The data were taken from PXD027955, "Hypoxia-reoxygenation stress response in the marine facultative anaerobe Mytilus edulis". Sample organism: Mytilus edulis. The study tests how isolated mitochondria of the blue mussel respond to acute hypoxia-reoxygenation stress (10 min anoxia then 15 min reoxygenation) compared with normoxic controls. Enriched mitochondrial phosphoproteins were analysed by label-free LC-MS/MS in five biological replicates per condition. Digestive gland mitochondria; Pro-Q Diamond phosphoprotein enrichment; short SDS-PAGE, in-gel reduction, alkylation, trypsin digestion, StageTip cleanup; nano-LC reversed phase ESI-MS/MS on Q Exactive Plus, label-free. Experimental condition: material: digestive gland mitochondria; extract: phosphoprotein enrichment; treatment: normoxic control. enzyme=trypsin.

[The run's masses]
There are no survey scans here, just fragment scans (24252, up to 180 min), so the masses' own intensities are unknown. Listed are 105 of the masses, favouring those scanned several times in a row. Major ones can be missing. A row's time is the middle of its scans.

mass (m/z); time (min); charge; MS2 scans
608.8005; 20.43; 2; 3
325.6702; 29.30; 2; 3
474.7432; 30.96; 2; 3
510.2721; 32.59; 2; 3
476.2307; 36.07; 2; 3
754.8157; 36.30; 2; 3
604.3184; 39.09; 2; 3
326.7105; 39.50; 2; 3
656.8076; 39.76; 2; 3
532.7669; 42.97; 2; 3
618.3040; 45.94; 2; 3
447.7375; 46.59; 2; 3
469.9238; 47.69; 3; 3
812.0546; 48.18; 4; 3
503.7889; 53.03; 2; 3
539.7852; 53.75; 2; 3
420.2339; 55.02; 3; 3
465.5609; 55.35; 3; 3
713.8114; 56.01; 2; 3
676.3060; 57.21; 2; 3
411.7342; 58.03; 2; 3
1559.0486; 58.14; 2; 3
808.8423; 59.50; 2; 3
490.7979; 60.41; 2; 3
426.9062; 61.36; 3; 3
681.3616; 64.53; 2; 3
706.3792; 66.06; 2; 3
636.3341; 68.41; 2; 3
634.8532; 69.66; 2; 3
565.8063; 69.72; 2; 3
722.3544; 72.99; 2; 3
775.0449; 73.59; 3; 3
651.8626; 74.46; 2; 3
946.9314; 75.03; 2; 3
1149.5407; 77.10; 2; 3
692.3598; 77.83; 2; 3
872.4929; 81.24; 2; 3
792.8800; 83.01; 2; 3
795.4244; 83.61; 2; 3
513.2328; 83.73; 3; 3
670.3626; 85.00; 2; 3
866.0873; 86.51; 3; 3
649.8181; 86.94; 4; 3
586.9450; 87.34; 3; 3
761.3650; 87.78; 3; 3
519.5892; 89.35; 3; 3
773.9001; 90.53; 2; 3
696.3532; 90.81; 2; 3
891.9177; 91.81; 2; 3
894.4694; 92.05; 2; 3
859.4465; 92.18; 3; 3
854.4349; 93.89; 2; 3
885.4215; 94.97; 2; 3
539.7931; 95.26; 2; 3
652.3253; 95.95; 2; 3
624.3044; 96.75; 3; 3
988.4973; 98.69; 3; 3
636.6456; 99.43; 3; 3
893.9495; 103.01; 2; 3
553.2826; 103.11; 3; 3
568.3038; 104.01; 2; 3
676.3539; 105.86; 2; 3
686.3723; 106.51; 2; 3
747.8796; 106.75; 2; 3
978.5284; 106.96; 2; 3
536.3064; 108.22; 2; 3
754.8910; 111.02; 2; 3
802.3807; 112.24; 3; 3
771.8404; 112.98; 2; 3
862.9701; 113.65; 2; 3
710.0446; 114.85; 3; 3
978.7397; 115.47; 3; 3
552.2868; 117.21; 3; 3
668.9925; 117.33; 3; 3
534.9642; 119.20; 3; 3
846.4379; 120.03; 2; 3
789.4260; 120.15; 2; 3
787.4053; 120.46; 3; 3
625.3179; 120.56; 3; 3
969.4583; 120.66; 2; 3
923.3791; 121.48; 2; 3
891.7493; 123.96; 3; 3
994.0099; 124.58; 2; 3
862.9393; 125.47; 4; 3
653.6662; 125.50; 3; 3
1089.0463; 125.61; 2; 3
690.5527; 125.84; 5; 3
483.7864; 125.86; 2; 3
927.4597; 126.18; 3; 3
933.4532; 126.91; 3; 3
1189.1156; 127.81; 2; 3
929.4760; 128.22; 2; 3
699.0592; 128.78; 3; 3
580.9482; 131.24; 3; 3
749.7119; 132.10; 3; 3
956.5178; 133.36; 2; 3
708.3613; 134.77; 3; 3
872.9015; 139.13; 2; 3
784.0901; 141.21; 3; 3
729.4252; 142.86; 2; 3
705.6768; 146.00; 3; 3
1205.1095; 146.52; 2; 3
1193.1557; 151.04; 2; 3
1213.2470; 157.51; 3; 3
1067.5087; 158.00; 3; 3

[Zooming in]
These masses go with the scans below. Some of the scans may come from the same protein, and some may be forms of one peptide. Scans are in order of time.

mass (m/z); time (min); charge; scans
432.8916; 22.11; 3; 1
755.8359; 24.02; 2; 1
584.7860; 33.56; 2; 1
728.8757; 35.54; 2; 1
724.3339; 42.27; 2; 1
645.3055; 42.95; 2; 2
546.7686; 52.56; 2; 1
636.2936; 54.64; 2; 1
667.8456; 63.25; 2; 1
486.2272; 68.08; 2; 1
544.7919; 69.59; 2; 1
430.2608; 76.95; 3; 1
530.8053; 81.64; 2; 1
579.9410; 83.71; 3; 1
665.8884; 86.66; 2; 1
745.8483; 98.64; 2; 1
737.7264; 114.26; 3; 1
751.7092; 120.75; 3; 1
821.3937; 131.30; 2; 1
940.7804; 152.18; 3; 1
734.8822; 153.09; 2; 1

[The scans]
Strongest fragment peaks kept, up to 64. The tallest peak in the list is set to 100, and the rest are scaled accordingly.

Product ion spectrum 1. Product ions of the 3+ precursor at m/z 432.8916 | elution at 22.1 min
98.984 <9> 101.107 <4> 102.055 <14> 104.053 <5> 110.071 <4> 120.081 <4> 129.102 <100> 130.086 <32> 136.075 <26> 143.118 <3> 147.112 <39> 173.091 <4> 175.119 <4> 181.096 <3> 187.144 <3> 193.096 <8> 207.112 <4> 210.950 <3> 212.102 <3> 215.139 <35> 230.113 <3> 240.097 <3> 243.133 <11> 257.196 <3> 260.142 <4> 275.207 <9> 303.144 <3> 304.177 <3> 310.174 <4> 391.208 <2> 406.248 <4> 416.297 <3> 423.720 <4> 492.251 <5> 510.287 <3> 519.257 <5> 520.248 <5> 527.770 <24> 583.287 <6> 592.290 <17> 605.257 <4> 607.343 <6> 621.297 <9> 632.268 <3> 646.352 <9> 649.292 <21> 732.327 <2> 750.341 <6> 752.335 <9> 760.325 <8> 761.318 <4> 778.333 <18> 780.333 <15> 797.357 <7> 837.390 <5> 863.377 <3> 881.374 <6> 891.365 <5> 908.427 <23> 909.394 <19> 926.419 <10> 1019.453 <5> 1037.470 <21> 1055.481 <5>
Peak labels: 147.112 -> y1 +K; 275.207 -> y2 +K; 406.248 -> y3 +M; 492.251 -> y7 2+; 527.770 -> y8 2+ +A; 592.290 -> y9 2+ +E; 243.133 -> b2 +LE; 129.102 -> y1-H2O; 130.086 -> y1-NH3; 257.196 -> y2-H2O; 519.257 -> y8-NH3 2+; 583.287 -> y9-H2O 2+; 215.139 -> a2; 391.208 -> int. AYR; 520.248 -> int. EAYR; 101.107 -> K immonium; 102.055 -> E immonium; 104.053 -> M immonium; 136.075 -> Y immonium
Potential peptides:
* LEAYREEMKK | near certain, 99%

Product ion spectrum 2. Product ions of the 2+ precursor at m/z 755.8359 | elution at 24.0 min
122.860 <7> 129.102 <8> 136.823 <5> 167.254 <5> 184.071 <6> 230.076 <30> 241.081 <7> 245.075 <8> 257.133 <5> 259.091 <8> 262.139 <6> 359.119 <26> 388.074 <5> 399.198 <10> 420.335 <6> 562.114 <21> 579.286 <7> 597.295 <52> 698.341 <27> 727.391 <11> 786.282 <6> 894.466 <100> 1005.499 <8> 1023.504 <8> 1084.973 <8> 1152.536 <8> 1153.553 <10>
Peak labels: 262.139 -> y2 +DK; 399.198 -> y3 +H; 597.295 -> y5 +PT; 698.341 -> y6 +T; 894.466 -> y8 +PV; 1023.504 -> y9 +E; 1152.536 -> y10 +E; 230.076 -> b2 +ND; 359.119 -> b3 +E; 129.102 -> y1-H2O; 579.286 -> y5-H2O; 1005.499 -> y9-H2O; 241.081 -> int. EE-H2O; 245.075 -> int. DE; 259.091 -> int. EE
Potential peptides:
* NDEEEPVTPTHDK | near certain, 99%

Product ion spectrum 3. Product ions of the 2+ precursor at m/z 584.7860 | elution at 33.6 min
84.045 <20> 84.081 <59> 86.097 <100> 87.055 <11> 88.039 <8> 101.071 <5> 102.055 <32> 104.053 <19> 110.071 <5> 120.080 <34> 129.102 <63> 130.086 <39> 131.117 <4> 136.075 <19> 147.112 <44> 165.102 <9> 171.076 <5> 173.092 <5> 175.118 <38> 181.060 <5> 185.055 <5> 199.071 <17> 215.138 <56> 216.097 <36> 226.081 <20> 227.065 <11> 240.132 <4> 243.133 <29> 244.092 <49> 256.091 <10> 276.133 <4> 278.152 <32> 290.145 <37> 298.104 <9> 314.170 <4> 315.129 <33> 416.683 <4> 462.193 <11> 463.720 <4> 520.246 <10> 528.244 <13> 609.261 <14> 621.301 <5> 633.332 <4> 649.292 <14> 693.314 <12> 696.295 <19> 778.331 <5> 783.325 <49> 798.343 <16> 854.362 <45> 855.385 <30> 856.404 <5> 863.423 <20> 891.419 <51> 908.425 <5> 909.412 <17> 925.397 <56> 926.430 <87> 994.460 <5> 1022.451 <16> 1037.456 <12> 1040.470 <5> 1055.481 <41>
Compared with scan 1, the neutral mass is about 128.10 Da lighter. Recurring here: that scan's b2 and y1. Moved by the same mass, divided by the ion's charge: that scan's y3 to 278.152 (y2 here), y8 2+ to 463.720 (y7 2+ here), y9 2+ to 528.244 (y8 2+ here).
Peak labels: 147.112 -> y1 +K; 278.152 -> y2 +M; 926.430 -> y7; 463.720 -> y7 2+; 1055.481 -> y8 +E; 528.244 -> y8 2+; 243.133 -> b2 +LE; 314.170 -> b3 +A; 633.332 -> b5 +YR; 891.419 -> b7 +EE; 1022.451 -> b8 +M; 129.102 -> y1-H2O; 130.086 -> y1-NH3; 908.425 -> y7-H2O; 909.412 -> y7-NH3; 1037.456 -> y8-H2O; 215.138 -> a2; 863.423 -> a7; 994.460 -> a8; 520.246 -> int. EAYR; 84.045 -> E-H2O immonium; 84.081 -> K-NH3 immonium; 86.097 -> L/I immonium; 102.055 -> E immonium; 104.053 -> M immonium; 136.075 -> Y immonium
Potential peptides:
* LEAYREEMK | near certain, 99%
Apparently also in the isolation window: NEAASSFGDDR/2 at m/z 584.75, with 175.118 -> y1; 244.092 -> b2; 290.145 -> y2; 315.129 -> b3; 462.193 -> y4; 609.261 -> y5; 696.295 -> y6; 783.325 -> y7; 854.362 -> y8; 925.397 -> y9

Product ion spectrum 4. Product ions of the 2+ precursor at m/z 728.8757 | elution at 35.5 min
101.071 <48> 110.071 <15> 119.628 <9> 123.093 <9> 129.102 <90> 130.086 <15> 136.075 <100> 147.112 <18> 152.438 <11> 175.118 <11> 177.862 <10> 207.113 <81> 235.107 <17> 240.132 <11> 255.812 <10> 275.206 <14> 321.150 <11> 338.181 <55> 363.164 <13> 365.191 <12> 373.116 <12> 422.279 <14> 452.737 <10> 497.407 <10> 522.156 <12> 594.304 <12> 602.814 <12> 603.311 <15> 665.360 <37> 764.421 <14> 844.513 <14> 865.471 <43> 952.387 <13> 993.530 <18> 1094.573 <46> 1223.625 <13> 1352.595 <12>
Peak labels: 147.112 -> y1 +K; 275.206 -> y2 +K; 422.279 -> y3 +F; 665.360 -> y5 +NE; 764.421 -> y6 +V; 865.471 -> y7 +T; 993.530 -> y8 +Q; 1094.573 -> y9 +T; 235.107 -> b2 +AY; 363.164 -> b3 +Q; 129.102 -> y1-H2O; 130.086 -> y1-NH3; 602.814 -> y10-H2O 2+; 603.311 -> y10-NH3 2+; 207.113 -> a2; 101.071 -> Q immonium; 136.075 -> Y immonium
Potential peptides:
* AYQTQTVNEFKK | near certain, 99%

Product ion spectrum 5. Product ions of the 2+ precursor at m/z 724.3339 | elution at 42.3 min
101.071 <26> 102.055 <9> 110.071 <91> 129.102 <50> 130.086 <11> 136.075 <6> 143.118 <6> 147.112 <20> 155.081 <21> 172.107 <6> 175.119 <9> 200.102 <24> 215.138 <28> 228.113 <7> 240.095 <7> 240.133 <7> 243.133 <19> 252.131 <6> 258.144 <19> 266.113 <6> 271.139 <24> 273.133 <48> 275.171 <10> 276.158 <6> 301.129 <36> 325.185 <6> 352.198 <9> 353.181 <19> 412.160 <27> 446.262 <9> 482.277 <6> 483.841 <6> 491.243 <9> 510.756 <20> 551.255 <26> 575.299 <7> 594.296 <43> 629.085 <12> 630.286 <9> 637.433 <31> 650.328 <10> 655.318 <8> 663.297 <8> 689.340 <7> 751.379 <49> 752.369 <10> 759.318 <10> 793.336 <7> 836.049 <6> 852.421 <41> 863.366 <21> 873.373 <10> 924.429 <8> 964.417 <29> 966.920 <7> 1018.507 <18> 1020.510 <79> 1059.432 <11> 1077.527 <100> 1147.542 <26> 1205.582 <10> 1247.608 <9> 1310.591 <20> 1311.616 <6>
Peak labels: 147.112 -> y1 +K; 276.158 -> y2 +E; 446.262 -> y4 +GI; 575.299 -> y5 +E; 689.340 -> y6 +N; 1018.507 -> y9 +SIE; 1147.542 -> y10 +E; 1310.591 -> y11 +Y; 301.129 -> b2 +HY; 630.286 -> b5 +ESI; 759.318 -> b6 +E; 873.373 -> b7 +N; 1059.432 -> b9 +EG; 129.102 -> y1-H2O; 130.086 -> y1-NH3; 258.144 -> y2-H2O; 412.160 -> b3-H2O; 273.133 -> a2; 102.055 -> E immonium; 110.071 -> H immonium; 136.075 -> Y immonium
Potential peptides:
* HYESIENEGIEK | very likely, 90%

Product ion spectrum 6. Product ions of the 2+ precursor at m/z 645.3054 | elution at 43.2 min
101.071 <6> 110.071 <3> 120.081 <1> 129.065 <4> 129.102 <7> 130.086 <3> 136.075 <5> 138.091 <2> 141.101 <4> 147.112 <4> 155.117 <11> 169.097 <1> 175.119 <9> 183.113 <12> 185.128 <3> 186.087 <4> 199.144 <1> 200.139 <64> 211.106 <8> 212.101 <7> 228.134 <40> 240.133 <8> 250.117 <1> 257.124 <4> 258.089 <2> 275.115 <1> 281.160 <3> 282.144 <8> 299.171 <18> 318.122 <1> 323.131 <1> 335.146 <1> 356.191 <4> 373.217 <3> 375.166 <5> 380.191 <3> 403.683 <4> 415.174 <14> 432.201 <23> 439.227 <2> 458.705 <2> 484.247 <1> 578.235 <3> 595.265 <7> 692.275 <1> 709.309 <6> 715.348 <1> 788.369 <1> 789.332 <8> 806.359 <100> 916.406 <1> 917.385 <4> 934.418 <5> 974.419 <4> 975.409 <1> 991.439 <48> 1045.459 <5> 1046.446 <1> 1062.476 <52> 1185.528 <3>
Peak labels: 175.119 -> y1 +R; 335.146 -> y2 +C[+57.0215]; 432.201 -> y3 +P; 595.265 -> y4 +Y; 709.309 -> y5 +N; 806.359 -> y6 +P; 403.683 -> y6 2+; 934.418 -> y7 +Q; 991.439 -> y8 +G; 1062.476 -> y9 +A; 228.134 -> b2 +NL; 299.171 -> b3 +A; 356.191 -> b4 +G; 484.247 -> b5 +Q; 318.122 -> y2-NH3; 415.174 -> y3-NH3; 578.235 -> y4-NH3; 692.275 -> y5-NH3; 789.332 -> y6-NH3; 917.385 -> y7-NH3; 974.419 -> y8-NH3; 1045.459 -> y9-NH3; 211.106 -> b2-NH3; 281.160 -> b3-H2O; 282.144 -> b3-NH3; 200.139 -> a2; 129.065 -> int. AG; 185.128 -> int. LA; 186.087 -> int. GQ; 212.101 -> int. PN; 257.124 -> int. AGQ; 258.089 -> int. PC[+57.0215]; 375.166 -> int. PNY; 101.071 -> Q immonium; 136.075 -> Y immonium
Potential peptides:
* NLAGQPNYPC[+57.0215]R | near certain, 99%

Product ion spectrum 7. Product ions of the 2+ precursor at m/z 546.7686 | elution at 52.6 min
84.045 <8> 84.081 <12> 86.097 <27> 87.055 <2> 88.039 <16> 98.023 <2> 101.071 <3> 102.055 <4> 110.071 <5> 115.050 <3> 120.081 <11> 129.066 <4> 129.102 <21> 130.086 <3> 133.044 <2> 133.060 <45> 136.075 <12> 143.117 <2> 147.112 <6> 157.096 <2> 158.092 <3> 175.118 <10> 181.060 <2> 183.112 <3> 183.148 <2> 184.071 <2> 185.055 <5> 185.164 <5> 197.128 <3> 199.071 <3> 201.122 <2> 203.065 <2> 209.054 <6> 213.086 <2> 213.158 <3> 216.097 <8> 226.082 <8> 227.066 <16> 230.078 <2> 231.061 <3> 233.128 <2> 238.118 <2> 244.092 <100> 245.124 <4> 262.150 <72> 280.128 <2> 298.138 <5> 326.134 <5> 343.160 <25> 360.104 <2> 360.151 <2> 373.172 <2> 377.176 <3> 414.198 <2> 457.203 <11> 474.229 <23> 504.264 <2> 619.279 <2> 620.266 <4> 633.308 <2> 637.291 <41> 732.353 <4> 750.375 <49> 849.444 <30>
Peak labels: 175.118 -> y1 +R; 262.150 -> y2 +S; 377.176 -> y3 +D; 474.229 -> y4 +P; 637.291 -> y5 +Y; 750.375 -> y6 +I; 849.444 -> y7 +V; 244.092 -> b2 +DQ; 343.160 -> b3 +V; 158.092 -> y1-NH3; 245.124 -> y2-NH3; 360.151 -> y3-NH3; 457.203 -> y4-NH3; 619.279 -> y5-H2O; 620.266 -> y5-NH3; 226.082 -> b2-H2O; 227.066 -> b2-NH3; 326.134 -> b3-NH3; 88.039 -> a1; 216.097 -> a2; 185.055 -> int. DS-H2O; 185.164 -> int. VI-CO; 203.065 -> int. DS; 213.086 -> int. PD; 213.158 -> int. VI; 84.045 -> Q-NH3 immonium; 86.097 -> L/I immonium; 101.071 -> Q immonium; 136.075 -> Y immonium
Potential peptides:
* DQVIYPDSR | near certain, 99%

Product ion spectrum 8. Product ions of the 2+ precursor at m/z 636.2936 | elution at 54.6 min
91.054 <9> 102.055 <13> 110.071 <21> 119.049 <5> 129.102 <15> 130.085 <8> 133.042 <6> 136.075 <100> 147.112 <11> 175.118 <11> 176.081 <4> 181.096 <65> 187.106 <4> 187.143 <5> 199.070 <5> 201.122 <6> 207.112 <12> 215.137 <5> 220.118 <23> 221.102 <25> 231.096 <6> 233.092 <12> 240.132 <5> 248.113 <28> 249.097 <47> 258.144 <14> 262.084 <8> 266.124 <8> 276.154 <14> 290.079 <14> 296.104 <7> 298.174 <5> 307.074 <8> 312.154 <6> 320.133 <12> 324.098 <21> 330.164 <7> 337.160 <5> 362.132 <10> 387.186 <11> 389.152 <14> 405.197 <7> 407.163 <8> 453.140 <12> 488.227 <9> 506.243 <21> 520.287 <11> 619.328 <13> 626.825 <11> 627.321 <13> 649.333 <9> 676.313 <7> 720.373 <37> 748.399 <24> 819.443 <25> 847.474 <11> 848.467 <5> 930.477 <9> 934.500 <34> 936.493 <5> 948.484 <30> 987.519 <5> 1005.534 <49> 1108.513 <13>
Peak labels: 147.112 -> y1 +K; 276.154 -> y2 +E; 405.197 -> y3 +E; 506.243 -> y4 +T; 619.328 -> y5 +L; 720.373 -> y6 +T; 819.443 -> y7 +V; 948.484 -> y8 +E; 1108.513 -> y9 +C[+57.0215]; 324.098 -> b2 +YC[+57.0215]; 453.140 -> b3 +E; 129.102 -> y1-H2O; 130.085 -> y1-NH3; 258.144 -> y2-H2O; 387.186 -> y3-H2O; 488.227 -> y4-H2O; 930.477 -> y8-H2O; 296.104 -> a2; 312.154 -> int. EVT-H2O; 330.164 -> int. EVT; 102.055 -> E immonium; 133.042 -> C(cam) immonium; 136.075 -> Y immonium
Potential peptides:
* YC[+57.0215]EVTLTEEK | near certain, 99%

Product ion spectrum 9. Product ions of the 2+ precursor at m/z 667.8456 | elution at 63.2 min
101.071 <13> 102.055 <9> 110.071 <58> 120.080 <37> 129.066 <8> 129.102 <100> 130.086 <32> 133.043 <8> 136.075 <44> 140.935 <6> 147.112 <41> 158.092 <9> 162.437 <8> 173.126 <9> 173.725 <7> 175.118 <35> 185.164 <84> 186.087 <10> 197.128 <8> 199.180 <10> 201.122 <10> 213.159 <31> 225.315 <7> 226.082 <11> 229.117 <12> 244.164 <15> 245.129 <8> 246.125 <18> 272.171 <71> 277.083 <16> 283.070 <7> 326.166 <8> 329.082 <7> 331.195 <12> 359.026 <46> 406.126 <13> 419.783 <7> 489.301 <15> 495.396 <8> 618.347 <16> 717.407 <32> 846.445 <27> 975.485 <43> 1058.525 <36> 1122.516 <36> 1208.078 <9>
Peak labels: 147.112 -> y1 +K; 489.301 -> y4 +TQL; 618.347 -> y5 +E; 717.407 -> y6 +V; 846.445 -> y7 +E; 975.485 -> y8 +E; 1122.516 -> y9 +M[+15.9949]; 213.159 -> b2 +VI; 129.102 -> y1-H2O; 130.086 -> y1-NH3; 1058.525 -> y9-CH4SO; 185.164 -> a2; 406.126 -> int. M[+15.9949]EE; 101.071 -> Q immonium; 102.055 -> E immonium
Potential peptides:
* VIM[+15.9949]EEVETQLK | near certain, 99%

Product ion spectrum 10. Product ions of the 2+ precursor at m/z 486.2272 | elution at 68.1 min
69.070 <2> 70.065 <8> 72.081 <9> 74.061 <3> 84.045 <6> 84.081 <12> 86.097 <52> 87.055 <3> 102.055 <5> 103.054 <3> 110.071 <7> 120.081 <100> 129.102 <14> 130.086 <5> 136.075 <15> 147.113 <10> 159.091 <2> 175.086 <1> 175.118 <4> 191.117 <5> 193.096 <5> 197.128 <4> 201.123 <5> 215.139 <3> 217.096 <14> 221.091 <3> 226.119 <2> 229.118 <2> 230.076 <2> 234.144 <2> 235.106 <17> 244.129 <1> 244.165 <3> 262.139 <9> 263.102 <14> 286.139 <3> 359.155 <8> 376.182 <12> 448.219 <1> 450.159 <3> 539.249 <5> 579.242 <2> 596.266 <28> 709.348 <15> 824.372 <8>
Peak labels: 147.113 -> y1 +K; 262.139 -> y2 +D; 539.249 -> y4 +YN; 709.348 -> y6 +IG; 824.372 -> y7 +D; 263.102 -> b2 +FD; 376.182 -> b3 +I; 596.266 -> b5 +GY; 129.102 -> y1-H2O; 130.086 -> y1-NH3; 244.129 -> y2-H2O; 359.155 -> y3-NH3; 579.242 -> y5-NH3; 235.106 -> a2; 193.096 -> int. GY-CO; 201.123 -> int. DI-CO; 221.091 -> int. GY; 229.118 -> int. DI; 230.076 -> int. ND; 286.139 -> int. DIG; 448.219 -> int. IGYN; 450.159 -> int. GYND; 84.081 -> K-NH3 immonium; 86.097 -> L/I immonium; 87.055 -> N immonium; 120.081 -> F immonium; 136.075 -> Y immonium
Potential peptides:
* FDIGYNDK | near certain, 99%

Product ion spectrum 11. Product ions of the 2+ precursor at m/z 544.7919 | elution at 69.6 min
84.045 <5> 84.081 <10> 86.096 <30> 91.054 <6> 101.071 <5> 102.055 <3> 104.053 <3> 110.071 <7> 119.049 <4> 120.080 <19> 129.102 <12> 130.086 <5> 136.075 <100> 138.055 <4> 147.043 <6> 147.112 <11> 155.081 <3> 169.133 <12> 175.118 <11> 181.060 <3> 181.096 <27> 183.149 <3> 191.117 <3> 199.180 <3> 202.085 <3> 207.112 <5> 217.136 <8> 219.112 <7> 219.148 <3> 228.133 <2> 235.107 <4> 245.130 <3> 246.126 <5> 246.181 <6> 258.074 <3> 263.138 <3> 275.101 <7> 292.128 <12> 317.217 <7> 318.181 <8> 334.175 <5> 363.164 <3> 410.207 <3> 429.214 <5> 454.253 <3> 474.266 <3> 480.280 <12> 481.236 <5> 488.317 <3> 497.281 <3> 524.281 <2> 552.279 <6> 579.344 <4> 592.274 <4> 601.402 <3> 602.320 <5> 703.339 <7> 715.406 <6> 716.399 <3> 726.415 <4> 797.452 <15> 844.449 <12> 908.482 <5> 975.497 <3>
Peak labels: 147.112 -> y1 +K; 246.181 -> y2 +V; 317.217 -> y3 +A; 480.280 -> y4 +Y; 579.344 -> y5 +V; 726.415 -> y6 +F; 797.452 -> y7 +A; 292.128 -> b2 +YQ; 363.164 -> b3 +A; 129.102 -> y1-H2O; 130.086 -> y1-NH3; 908.482 -> y8-NH3; 275.101 -> b2-NH3; 592.274 -> b5-NH3; 191.117 -> int. AF-CO; 207.112 -> int. YA-CO; 219.112 -> int. AF; 235.107 -> int. YA; 263.138 -> int. VY; 318.181 -> int. AFV; 334.175 -> int. VYA; 410.207 -> int. FVY; 84.045 -> Q-NH3 immonium; 84.081 -> K-NH3 immonium; 101.071 -> Q immonium; 120.080 -> F immonium; 136.075 -> Y immonium
Potential peptides:
* YQAFVYAVK | near certain, 99%

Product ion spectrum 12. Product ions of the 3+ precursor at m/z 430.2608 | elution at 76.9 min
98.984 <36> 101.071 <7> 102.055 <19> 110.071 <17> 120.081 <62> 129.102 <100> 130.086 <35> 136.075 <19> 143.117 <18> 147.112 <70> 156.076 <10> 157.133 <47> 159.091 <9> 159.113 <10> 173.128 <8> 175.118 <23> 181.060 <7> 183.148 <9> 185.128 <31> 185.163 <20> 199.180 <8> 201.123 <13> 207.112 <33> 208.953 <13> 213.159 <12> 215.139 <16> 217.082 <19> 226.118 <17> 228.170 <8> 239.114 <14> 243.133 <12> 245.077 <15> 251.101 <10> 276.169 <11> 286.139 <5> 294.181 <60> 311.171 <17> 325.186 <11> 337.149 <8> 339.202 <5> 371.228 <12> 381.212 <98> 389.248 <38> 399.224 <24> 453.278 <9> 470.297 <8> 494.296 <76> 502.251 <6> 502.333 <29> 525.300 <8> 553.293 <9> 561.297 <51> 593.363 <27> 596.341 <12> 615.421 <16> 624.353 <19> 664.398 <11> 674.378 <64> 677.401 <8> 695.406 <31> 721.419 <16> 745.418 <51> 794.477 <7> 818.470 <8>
Peak labels: 147.112 -> y1 +K; 294.181 -> y2 +F; 381.212 -> y3 +S; 494.296 -> y4 +I; 593.363 -> y5 +V; 664.398 -> y6 +A; 721.419 -> y7 +G; 818.470 -> y8 +P; 228.170 -> b2 +VK; 470.297 -> b4 +LE; 695.406 -> b7 +PGA; 794.477 -> b8 +V; 129.102 -> y1-H2O; 130.086 -> y1-NH3; 276.169 -> y2-H2O; 677.401 -> b7-H2O; 339.202 -> b7-H2O 2+; 226.118 -> int. PGA; 325.186 -> int. PGAV; 371.228 -> int. KLE; 525.300 -> int. PGAVIS; 102.055 -> E immonium; 120.081 -> F immonium
Potential peptides:
* VKLEPGAVISFK selected as M+1 | near certain, 99%

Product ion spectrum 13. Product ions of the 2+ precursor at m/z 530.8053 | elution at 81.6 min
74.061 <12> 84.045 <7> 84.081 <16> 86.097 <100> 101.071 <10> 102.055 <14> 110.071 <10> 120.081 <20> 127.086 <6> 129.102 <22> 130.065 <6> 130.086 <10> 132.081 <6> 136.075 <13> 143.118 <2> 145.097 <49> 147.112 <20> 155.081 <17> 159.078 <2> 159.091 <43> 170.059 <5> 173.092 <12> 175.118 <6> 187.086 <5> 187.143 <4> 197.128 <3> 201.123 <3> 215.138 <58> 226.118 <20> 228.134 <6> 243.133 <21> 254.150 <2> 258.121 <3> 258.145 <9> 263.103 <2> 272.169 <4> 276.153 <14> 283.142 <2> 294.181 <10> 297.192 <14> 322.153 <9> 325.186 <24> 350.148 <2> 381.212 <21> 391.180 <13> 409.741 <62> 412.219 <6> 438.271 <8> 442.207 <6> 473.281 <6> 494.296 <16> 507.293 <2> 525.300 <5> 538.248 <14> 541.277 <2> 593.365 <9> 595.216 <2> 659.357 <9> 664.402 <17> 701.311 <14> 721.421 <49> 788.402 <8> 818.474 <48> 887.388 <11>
Peak labels: 147.112 -> y1 +K; 294.181 -> y2 +F; 381.212 -> y3 +S; 494.296 -> y4 +I; 593.365 -> y5 +V; 664.402 -> y6 +A; 721.421 -> y7 +G; 818.474 -> y8 +P; 409.741 -> y8 2+; 243.133 -> b2 +LE; 129.102 -> y1-H2O; 130.086 -> y1-NH3; 215.138 -> a2; 127.086 -> int. PG-CO; 155.081 -> int. PG; 201.123 -> int. IS; 226.118 -> int. PGA; 228.134 -> int. GAV; 325.186 -> int. PGAV; 438.271 -> int. PGAVI; 525.300 -> int. PGAVIS; 84.045 -> E-H2O immonium; 84.081 -> K-NH3 immonium; 86.097 -> L/I immonium; 102.055 -> E immonium; 120.081 -> F immonium
Potential peptides:
* LEPGAVISFK | near certain, 99%

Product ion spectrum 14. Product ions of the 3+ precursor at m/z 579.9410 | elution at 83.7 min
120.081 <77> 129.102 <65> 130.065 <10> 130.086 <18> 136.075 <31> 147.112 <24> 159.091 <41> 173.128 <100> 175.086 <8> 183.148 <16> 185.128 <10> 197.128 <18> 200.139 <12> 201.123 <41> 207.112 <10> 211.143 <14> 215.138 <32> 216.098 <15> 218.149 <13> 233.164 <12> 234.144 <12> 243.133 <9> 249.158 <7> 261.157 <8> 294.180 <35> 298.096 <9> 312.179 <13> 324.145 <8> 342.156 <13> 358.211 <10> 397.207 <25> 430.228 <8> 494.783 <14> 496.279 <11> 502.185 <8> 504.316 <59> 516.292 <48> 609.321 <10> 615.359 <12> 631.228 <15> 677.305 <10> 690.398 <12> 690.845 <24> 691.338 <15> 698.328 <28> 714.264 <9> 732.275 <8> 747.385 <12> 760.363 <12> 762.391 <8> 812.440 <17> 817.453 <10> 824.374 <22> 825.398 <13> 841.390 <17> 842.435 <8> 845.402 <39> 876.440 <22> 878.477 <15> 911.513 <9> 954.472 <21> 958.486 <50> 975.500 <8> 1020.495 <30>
Peak labels: 147.112 -> y1 +K; 294.180 -> y2 +F; 504.316 -> y4 +PI; 690.398 -> y5 +W; 878.477 -> y7 +ST; 342.156 -> b3 +GFH; 502.185 -> b4 +C[+57.0215]; 631.228 -> b5 +E; 732.275 -> b6 +T; 129.102 -> y1-H2O; 130.086 -> y1-NH3; 324.145 -> b3-H2O; 714.264 -> b6-H2O; 358.211 -> int. PIF; 120.081 -> F immonium; 159.091 -> W immonium
Potential peptides:
* GFHC[+57.0215]ETQSTWPIFK | near certain, 99%

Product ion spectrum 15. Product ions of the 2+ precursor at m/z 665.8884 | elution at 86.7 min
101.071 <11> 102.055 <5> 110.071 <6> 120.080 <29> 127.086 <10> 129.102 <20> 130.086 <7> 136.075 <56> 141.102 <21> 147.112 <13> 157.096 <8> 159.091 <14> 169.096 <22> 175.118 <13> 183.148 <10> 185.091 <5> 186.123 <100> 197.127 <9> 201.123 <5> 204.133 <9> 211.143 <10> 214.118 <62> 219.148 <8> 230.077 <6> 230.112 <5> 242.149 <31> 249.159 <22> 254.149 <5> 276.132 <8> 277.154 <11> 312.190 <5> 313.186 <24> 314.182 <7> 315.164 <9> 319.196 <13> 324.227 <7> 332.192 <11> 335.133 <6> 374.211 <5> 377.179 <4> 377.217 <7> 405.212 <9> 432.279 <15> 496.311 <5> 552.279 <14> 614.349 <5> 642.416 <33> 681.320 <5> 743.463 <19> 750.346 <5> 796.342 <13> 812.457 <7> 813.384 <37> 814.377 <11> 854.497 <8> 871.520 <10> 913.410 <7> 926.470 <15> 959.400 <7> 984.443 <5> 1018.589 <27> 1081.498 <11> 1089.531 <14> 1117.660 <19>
Peak labels: 147.112 -> y1 +K; 319.196 -> y3 +AT; 432.279 -> y4 +I; 642.416 -> y6 +PI; 743.463 -> y7 +T; 871.520 -> y8 +Q; 1018.589 -> y9 +F; 1117.660 -> y10 +V; 214.118 -> b2 +NV; 313.186 -> b3 +V; 129.102 -> y1-H2O; 130.086 -> y1-NH3; 854.497 -> y8-NH3; 186.123 -> a2; 183.148 -> int. PI-CO; 211.143 -> int. PI; 230.112 -> int. QT; 276.132 -> int. FQ; 312.190 -> int. TPI; 324.227 -> int. PII; 377.179 -> int. FQT; 496.311 -> int. PIIAT; 101.071 -> Q immonium; 120.080 -> F immonium
Potential peptides:
* NVVFQTPIIATK | near certain, 99%

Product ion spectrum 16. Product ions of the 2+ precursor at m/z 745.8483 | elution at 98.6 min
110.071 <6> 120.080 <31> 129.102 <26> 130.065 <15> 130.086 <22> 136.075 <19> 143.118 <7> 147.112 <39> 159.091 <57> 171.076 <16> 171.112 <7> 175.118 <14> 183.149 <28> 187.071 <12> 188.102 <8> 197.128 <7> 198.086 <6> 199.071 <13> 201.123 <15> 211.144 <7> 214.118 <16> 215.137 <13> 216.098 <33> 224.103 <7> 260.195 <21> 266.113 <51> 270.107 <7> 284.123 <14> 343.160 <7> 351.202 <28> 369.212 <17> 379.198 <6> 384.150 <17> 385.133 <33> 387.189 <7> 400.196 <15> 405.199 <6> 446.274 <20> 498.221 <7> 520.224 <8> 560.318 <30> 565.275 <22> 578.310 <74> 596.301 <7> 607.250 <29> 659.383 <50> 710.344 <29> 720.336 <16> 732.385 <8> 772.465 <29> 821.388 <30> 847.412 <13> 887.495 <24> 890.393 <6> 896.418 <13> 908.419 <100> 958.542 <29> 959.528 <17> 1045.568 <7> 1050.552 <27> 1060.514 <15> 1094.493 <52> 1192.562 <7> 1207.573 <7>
Peak labels: 147.112 -> y1 +K; 405.199 -> y3 +EE; 520.224 -> y4 +D; 607.250 -> y5 +S; 720.336 -> y6 +L; 821.388 -> y7 +T; 908.419 -> y8 +S; 1094.493 -> y9 +W; 1207.573 -> y10 +L; 187.071 -> b2 +EG; 284.123 -> b3 +P; 129.102 -> y1-H2O; 130.086 -> y1-NH3; 387.189 -> y3-H2O; 890.393 -> y8-H2O; 266.113 -> b3-H2O; 379.198 -> b4-H2O; 565.275 -> b5-H2O; 159.091 -> W immonium
Potential peptides:
* EGPLWSTLSDEEK | very likely, 90%

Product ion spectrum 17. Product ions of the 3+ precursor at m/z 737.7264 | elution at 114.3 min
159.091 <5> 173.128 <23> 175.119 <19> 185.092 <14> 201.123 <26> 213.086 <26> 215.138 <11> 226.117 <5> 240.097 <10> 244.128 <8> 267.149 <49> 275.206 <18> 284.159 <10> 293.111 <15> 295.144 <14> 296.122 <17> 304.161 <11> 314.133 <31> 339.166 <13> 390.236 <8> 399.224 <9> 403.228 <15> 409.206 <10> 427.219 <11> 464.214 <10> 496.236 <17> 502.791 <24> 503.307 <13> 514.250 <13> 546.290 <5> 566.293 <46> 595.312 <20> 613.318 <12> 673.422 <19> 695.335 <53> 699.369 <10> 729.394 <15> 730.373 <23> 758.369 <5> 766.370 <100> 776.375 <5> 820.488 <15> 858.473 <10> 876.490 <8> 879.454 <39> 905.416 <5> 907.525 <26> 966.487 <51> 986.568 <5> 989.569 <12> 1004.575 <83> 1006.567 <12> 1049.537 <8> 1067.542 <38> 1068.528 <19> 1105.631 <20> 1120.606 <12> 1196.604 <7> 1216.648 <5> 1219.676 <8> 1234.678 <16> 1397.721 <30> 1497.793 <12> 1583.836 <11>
Peak labels: 275.206 -> y2 +KK; 390.236 -> y3 +D; 673.422 -> y6 +GLL; 820.488 -> y7 +F; 907.525 -> y8 +S; 1004.575 -> y9 +P; 502.791 -> y9 2+; 1105.631 -> y10 +T; 1234.678 -> y11 +E; 1397.721 -> y12 +Y; 699.369 -> y12 2+; 1583.836 -> y14 +SV; 201.123 -> b2 +IS; 514.250 -> b5 +PDT; 986.568 -> y9-H2O; 1216.648 -> y11-H2O; 496.236 -> b5-H2O; 173.128 -> a2; 296.122 -> int. PDT-H2O; 314.133 -> int. PDT; 399.224 -> int. GLLD; 427.219 -> int. PDTL; 613.318 -> int. PDTLSV
Potential peptides:
* ISPDTLSVYETPSFGLLDKK selected as M+1 | near certain, 99%

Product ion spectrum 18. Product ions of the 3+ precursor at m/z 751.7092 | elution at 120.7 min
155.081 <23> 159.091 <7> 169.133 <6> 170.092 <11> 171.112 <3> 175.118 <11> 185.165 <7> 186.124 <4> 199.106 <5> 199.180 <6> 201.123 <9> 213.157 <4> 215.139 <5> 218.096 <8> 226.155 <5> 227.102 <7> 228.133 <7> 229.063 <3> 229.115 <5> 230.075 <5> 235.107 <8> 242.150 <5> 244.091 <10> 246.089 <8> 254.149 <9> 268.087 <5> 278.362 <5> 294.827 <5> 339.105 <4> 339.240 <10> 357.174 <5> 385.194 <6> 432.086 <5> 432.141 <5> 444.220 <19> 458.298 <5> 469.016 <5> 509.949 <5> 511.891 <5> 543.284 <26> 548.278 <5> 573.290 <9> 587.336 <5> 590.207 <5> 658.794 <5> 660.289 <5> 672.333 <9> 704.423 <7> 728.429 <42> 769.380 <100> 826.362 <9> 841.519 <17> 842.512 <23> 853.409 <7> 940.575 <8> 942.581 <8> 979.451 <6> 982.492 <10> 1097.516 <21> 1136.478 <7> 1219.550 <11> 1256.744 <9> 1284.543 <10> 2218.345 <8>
Peak labels: 175.118 -> y1 +R; 444.220 -> y4 +GPD; 543.284 -> y5 +V; 672.333 -> y6 +E; 769.380 -> y7 +P; 385.194 -> y7 2+; 982.492 -> y9 +NV; 1097.516 -> y10 +D; 826.362 -> b8-H2O; 254.149 -> int. VGP
Potential peptides:
* ESDGIDNIIVVDNVPEVGPDR selected as M+1 | very likely, 90%

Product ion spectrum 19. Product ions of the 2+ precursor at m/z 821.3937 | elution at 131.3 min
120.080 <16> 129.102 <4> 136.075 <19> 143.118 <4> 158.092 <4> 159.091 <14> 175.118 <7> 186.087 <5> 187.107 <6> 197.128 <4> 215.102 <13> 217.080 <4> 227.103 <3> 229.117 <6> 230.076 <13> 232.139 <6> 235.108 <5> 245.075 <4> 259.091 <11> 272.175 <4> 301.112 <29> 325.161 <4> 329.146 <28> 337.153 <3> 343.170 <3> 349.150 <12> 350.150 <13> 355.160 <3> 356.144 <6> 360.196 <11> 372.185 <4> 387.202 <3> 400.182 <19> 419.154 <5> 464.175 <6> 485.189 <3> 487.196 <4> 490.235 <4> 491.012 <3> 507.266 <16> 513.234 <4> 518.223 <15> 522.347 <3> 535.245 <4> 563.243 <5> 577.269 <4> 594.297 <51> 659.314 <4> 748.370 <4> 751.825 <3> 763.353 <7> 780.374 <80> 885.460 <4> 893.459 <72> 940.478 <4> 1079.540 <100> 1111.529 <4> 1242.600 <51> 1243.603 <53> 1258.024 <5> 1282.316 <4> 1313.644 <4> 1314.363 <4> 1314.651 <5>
Peak labels: 175.118 -> y1 +R; 232.139 -> y2 +G; 360.196 -> y3 +Q; 507.266 -> y4 +F; 594.297 -> y5 +S; 780.374 -> y6 +W; 893.459 -> y7 +I; 1079.540 -> y8 +W; 1242.600 -> y9 +Y; 1313.644 -> y10 +A; 215.102 -> b2 +VD; 329.146 -> b3 +N; 400.182 -> b4 +A; 563.243 -> b5 +Y; 158.092 -> y1-NH3; 343.170 -> y3-NH3; 490.235 -> y4-NH3; 577.269 -> y5-NH3; 763.353 -> y6-NH3; 187.107 -> a2; 372.185 -> a4; 535.245 -> a5; 186.087 -> int. NA; 230.076 -> int. DN; 235.108 -> int. AY; 301.112 -> int. DNA; 349.150 -> int. NAY; 350.150 -> int. YW; 387.202 -> int. IWS; 464.175 -> int. DNAY; 120.080 -> F immonium; 136.075 -> Y immonium; 159.091 -> W immonium; 1243.603 -> y9 M+1; 1314.651 -> y10 M+1
Potential peptides:
* VDNAYWIWSFQGR | near certain, 99%

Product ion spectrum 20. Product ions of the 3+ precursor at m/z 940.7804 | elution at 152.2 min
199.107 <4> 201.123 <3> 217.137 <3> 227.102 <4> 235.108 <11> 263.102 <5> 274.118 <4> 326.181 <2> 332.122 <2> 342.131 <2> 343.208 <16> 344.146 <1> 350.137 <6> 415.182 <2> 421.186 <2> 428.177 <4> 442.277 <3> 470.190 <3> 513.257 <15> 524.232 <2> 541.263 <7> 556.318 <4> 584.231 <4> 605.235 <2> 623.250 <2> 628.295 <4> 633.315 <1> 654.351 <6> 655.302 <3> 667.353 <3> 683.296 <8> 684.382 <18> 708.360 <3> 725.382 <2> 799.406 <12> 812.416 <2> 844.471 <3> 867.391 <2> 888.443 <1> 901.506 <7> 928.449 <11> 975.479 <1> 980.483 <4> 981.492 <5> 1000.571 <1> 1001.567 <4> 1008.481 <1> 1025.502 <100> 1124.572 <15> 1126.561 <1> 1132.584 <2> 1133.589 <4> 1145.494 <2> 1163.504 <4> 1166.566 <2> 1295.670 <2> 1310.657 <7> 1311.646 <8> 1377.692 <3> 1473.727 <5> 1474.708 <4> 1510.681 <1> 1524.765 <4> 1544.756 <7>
Peak labels: 343.208 -> y3 +PAR; 442.277 -> y4 +V; 556.318 -> y5 +N; 684.382 -> y6 +Q; 799.406 -> y7 +D; 928.449 -> y8 +E; 1025.502 -> y9 +P; 513.257 -> y9 2+; 1124.572 -> y10 +V; 1310.657 -> y11 +W; 1473.727 -> y12 +Y; 1544.756 -> y13 +A; 263.102 -> b2 +DF; 350.137 -> b3 +S; 623.250 -> b5 +WS; 1163.504 -> b10; 1510.681 -> b13 +IAY; 326.181 -> y3-NH3; 667.353 -> y6-NH3; 1008.481 -> y9-NH3; 332.122 -> b3-H2O; 605.235 -> b5-H2O; 1145.494 -> b10-H2O; 235.108 -> a2; 199.107 -> int. PT; 227.102 -> int. PE; 274.118 -> int. SW; 342.131 -> int. PED; 421.186 -> int. FSW; 428.177 -> int. PTDN; 470.190 -> int. PEDQ; 541.263 -> int. PTDNL; 584.231 -> int. PEDQN; 654.351 -> int. PTDNLI
Potential peptides:
* DFSWSPTDNLIAYWVPEDQNVPAR | near certain, 99%

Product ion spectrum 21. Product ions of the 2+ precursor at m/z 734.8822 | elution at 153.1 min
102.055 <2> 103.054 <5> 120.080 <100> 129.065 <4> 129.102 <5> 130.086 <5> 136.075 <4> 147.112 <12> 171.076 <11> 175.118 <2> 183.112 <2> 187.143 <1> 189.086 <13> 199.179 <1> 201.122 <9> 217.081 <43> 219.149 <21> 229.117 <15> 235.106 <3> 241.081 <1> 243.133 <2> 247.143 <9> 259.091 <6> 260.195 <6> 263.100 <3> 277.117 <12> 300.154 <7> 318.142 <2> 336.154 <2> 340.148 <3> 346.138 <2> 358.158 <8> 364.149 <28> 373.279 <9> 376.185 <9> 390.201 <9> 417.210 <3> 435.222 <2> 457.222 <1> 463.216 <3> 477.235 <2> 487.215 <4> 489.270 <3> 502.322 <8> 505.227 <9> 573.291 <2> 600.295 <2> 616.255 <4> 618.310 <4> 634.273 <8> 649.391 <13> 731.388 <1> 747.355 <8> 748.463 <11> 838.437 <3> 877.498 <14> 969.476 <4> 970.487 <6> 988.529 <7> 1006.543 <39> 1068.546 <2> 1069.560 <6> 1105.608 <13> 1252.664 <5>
Peak labels: 147.112 -> y1 +K; 260.195 -> y2 +I; 373.279 -> y3 +L; 502.322 -> y4 +E; 649.391 -> y5 +F; 748.463 -> y6 +V; 877.498 -> y7 +E; 1006.543 -> y8 +E; 1105.608 -> y9 +V; 1252.664 -> y10 +F; 217.081 -> b2 +TD; 364.149 -> b3 +F; 463.216 -> b4 +V; 129.102 -> y1-H2O; 130.086 -> y1-NH3; 988.529 -> y8-H2O; 346.138 -> b3-H2O; 189.086 -> a2; 336.154 -> a3; 435.222 -> a4; 201.122 -> int. VE-CO; 219.149 -> int. FV-CO; 229.117 -> int. VE; 235.106 -> int. DF-CO; 241.081 -> int. EE-H2O; 243.133 -> int. EL; 247.143 -> int. FV; 259.091 -> int. EE; 263.100 -> int. DF; 277.117 -> int. FE; 340.148 -> int. VEE-H2O; 358.158 -> int. VEE; 376.185 -> int. FVE; 390.201 -> int. FEL; 489.270 -> int. VFEL; 505.227 -> int. FVEE; 102.055 -> E immonium; 120.080 -> F immonium
Potential peptides:
* TDFVEEVFELIK | near certain, 99%

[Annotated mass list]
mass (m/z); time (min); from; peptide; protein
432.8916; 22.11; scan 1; LEAYREEMKK; TFAM (A0A8S3QLQ9)
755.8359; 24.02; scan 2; NDEEEPVTPTHDK; FGD4 (A0A8S3QAB0)
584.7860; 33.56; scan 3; LEAYREEMK; TFAM (A0A8S3QLQ9)
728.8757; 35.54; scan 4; AYQTQTVNEFKK; USP47 (A0A8S3PNA9)
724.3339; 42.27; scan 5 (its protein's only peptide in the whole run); HYESIENEGIEK; TBC1D2B (A0A8S3V271) (rests on one peptide)
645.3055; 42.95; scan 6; NLAGQPNYPC[+57.0215]R; Transmembrane 9 superfamily member (A0A8S3TRA1)
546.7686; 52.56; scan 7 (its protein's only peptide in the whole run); DQVIYPDSR; ABCD3 (A0A8S3TQM2) (rests on one peptide)
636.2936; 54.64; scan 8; YC[+57.0215]EVTLTEEK; Transmembrane 9 superfamily member (A0A8S3TRA1)
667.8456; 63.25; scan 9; VIM[+15.9949]EEVETQLK; GDAP1 (A0A8S3TGL8)
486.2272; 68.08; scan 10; FDIGYNDK; Transmembrane 9 superfamily member (A0A8S3TRA1)
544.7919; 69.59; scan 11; YQAFVYAVK; Transmembrane 9 superfamily member (A0A8S3TRA1)
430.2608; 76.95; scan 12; VKLEPGAVISFK selected as M+1; Transmembrane 9 superfamily member (A0A8S3TRA1)
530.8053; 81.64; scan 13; LEPGAVISFK; Transmembrane 9 superfamily member (A0A8S3TRA1)
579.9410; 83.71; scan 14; GFHC[+57.0215]ETQSTWPIFK; Eukaryotic translation initiation factor 3 subunit B (A0A8S3RQG0)
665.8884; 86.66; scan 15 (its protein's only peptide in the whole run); NVVFQTPIIATK; CUB domain-containing protein (A0A8S3PNI9) (rests on one peptide)
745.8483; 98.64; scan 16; EGPLWSTLSDEEK; TFAM (A0A8S3QLQ9)
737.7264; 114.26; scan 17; ISPDTLSVYETPSFGLLDKK selected as M+1; Eukaryotic translation initiation factor 3 subunit B (A0A8S3RQG0)
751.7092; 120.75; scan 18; ESDGIDNIIVVDNVPEVGPDR selected as M+1; Eukaryotic translation initiation factor 3 subunit B (A0A8S3RQG0)
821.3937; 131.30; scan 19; VDNAYWIWSFQGR; Eukaryotic translation initiation factor 3 subunit B (A0A8S3RQG0)
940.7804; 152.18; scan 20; DFSWSPTDNLIAYWVPEDQNVPAR; Eukaryotic translation initiation factor 3 subunit B (A0A8S3RQG0)
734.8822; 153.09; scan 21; TDFVEEVFELIK; TFAM (A0A8S3QLQ9)

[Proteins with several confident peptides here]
- Scans 1, 3, 16 and 21: 4 peptides of TFAM (MEDL_12468, A0A8S3QLQ9). These scans cover residues 115-124, 210-222 and 253-264 of its 273 residues.
- Scans 6, 8, 10, 11, 12 and 13: 6 peptides of Transmembrane 9 superfamily member (MEDL_48624, A0A8S3TRA1). These scans cover residues 100-118, 154-161, 174-185 and 412-422 of its 582 residues.
- Scans 14, 17, 18, 19 and 20: 5 peptides of Eukaryotic translation initiation factor 3 subunit B (MEDL_25390, A0A8S3RQG0). These scans cover residues 59-79, 297-310, 321-340, 349-372 and 566-578 of its 699 residues.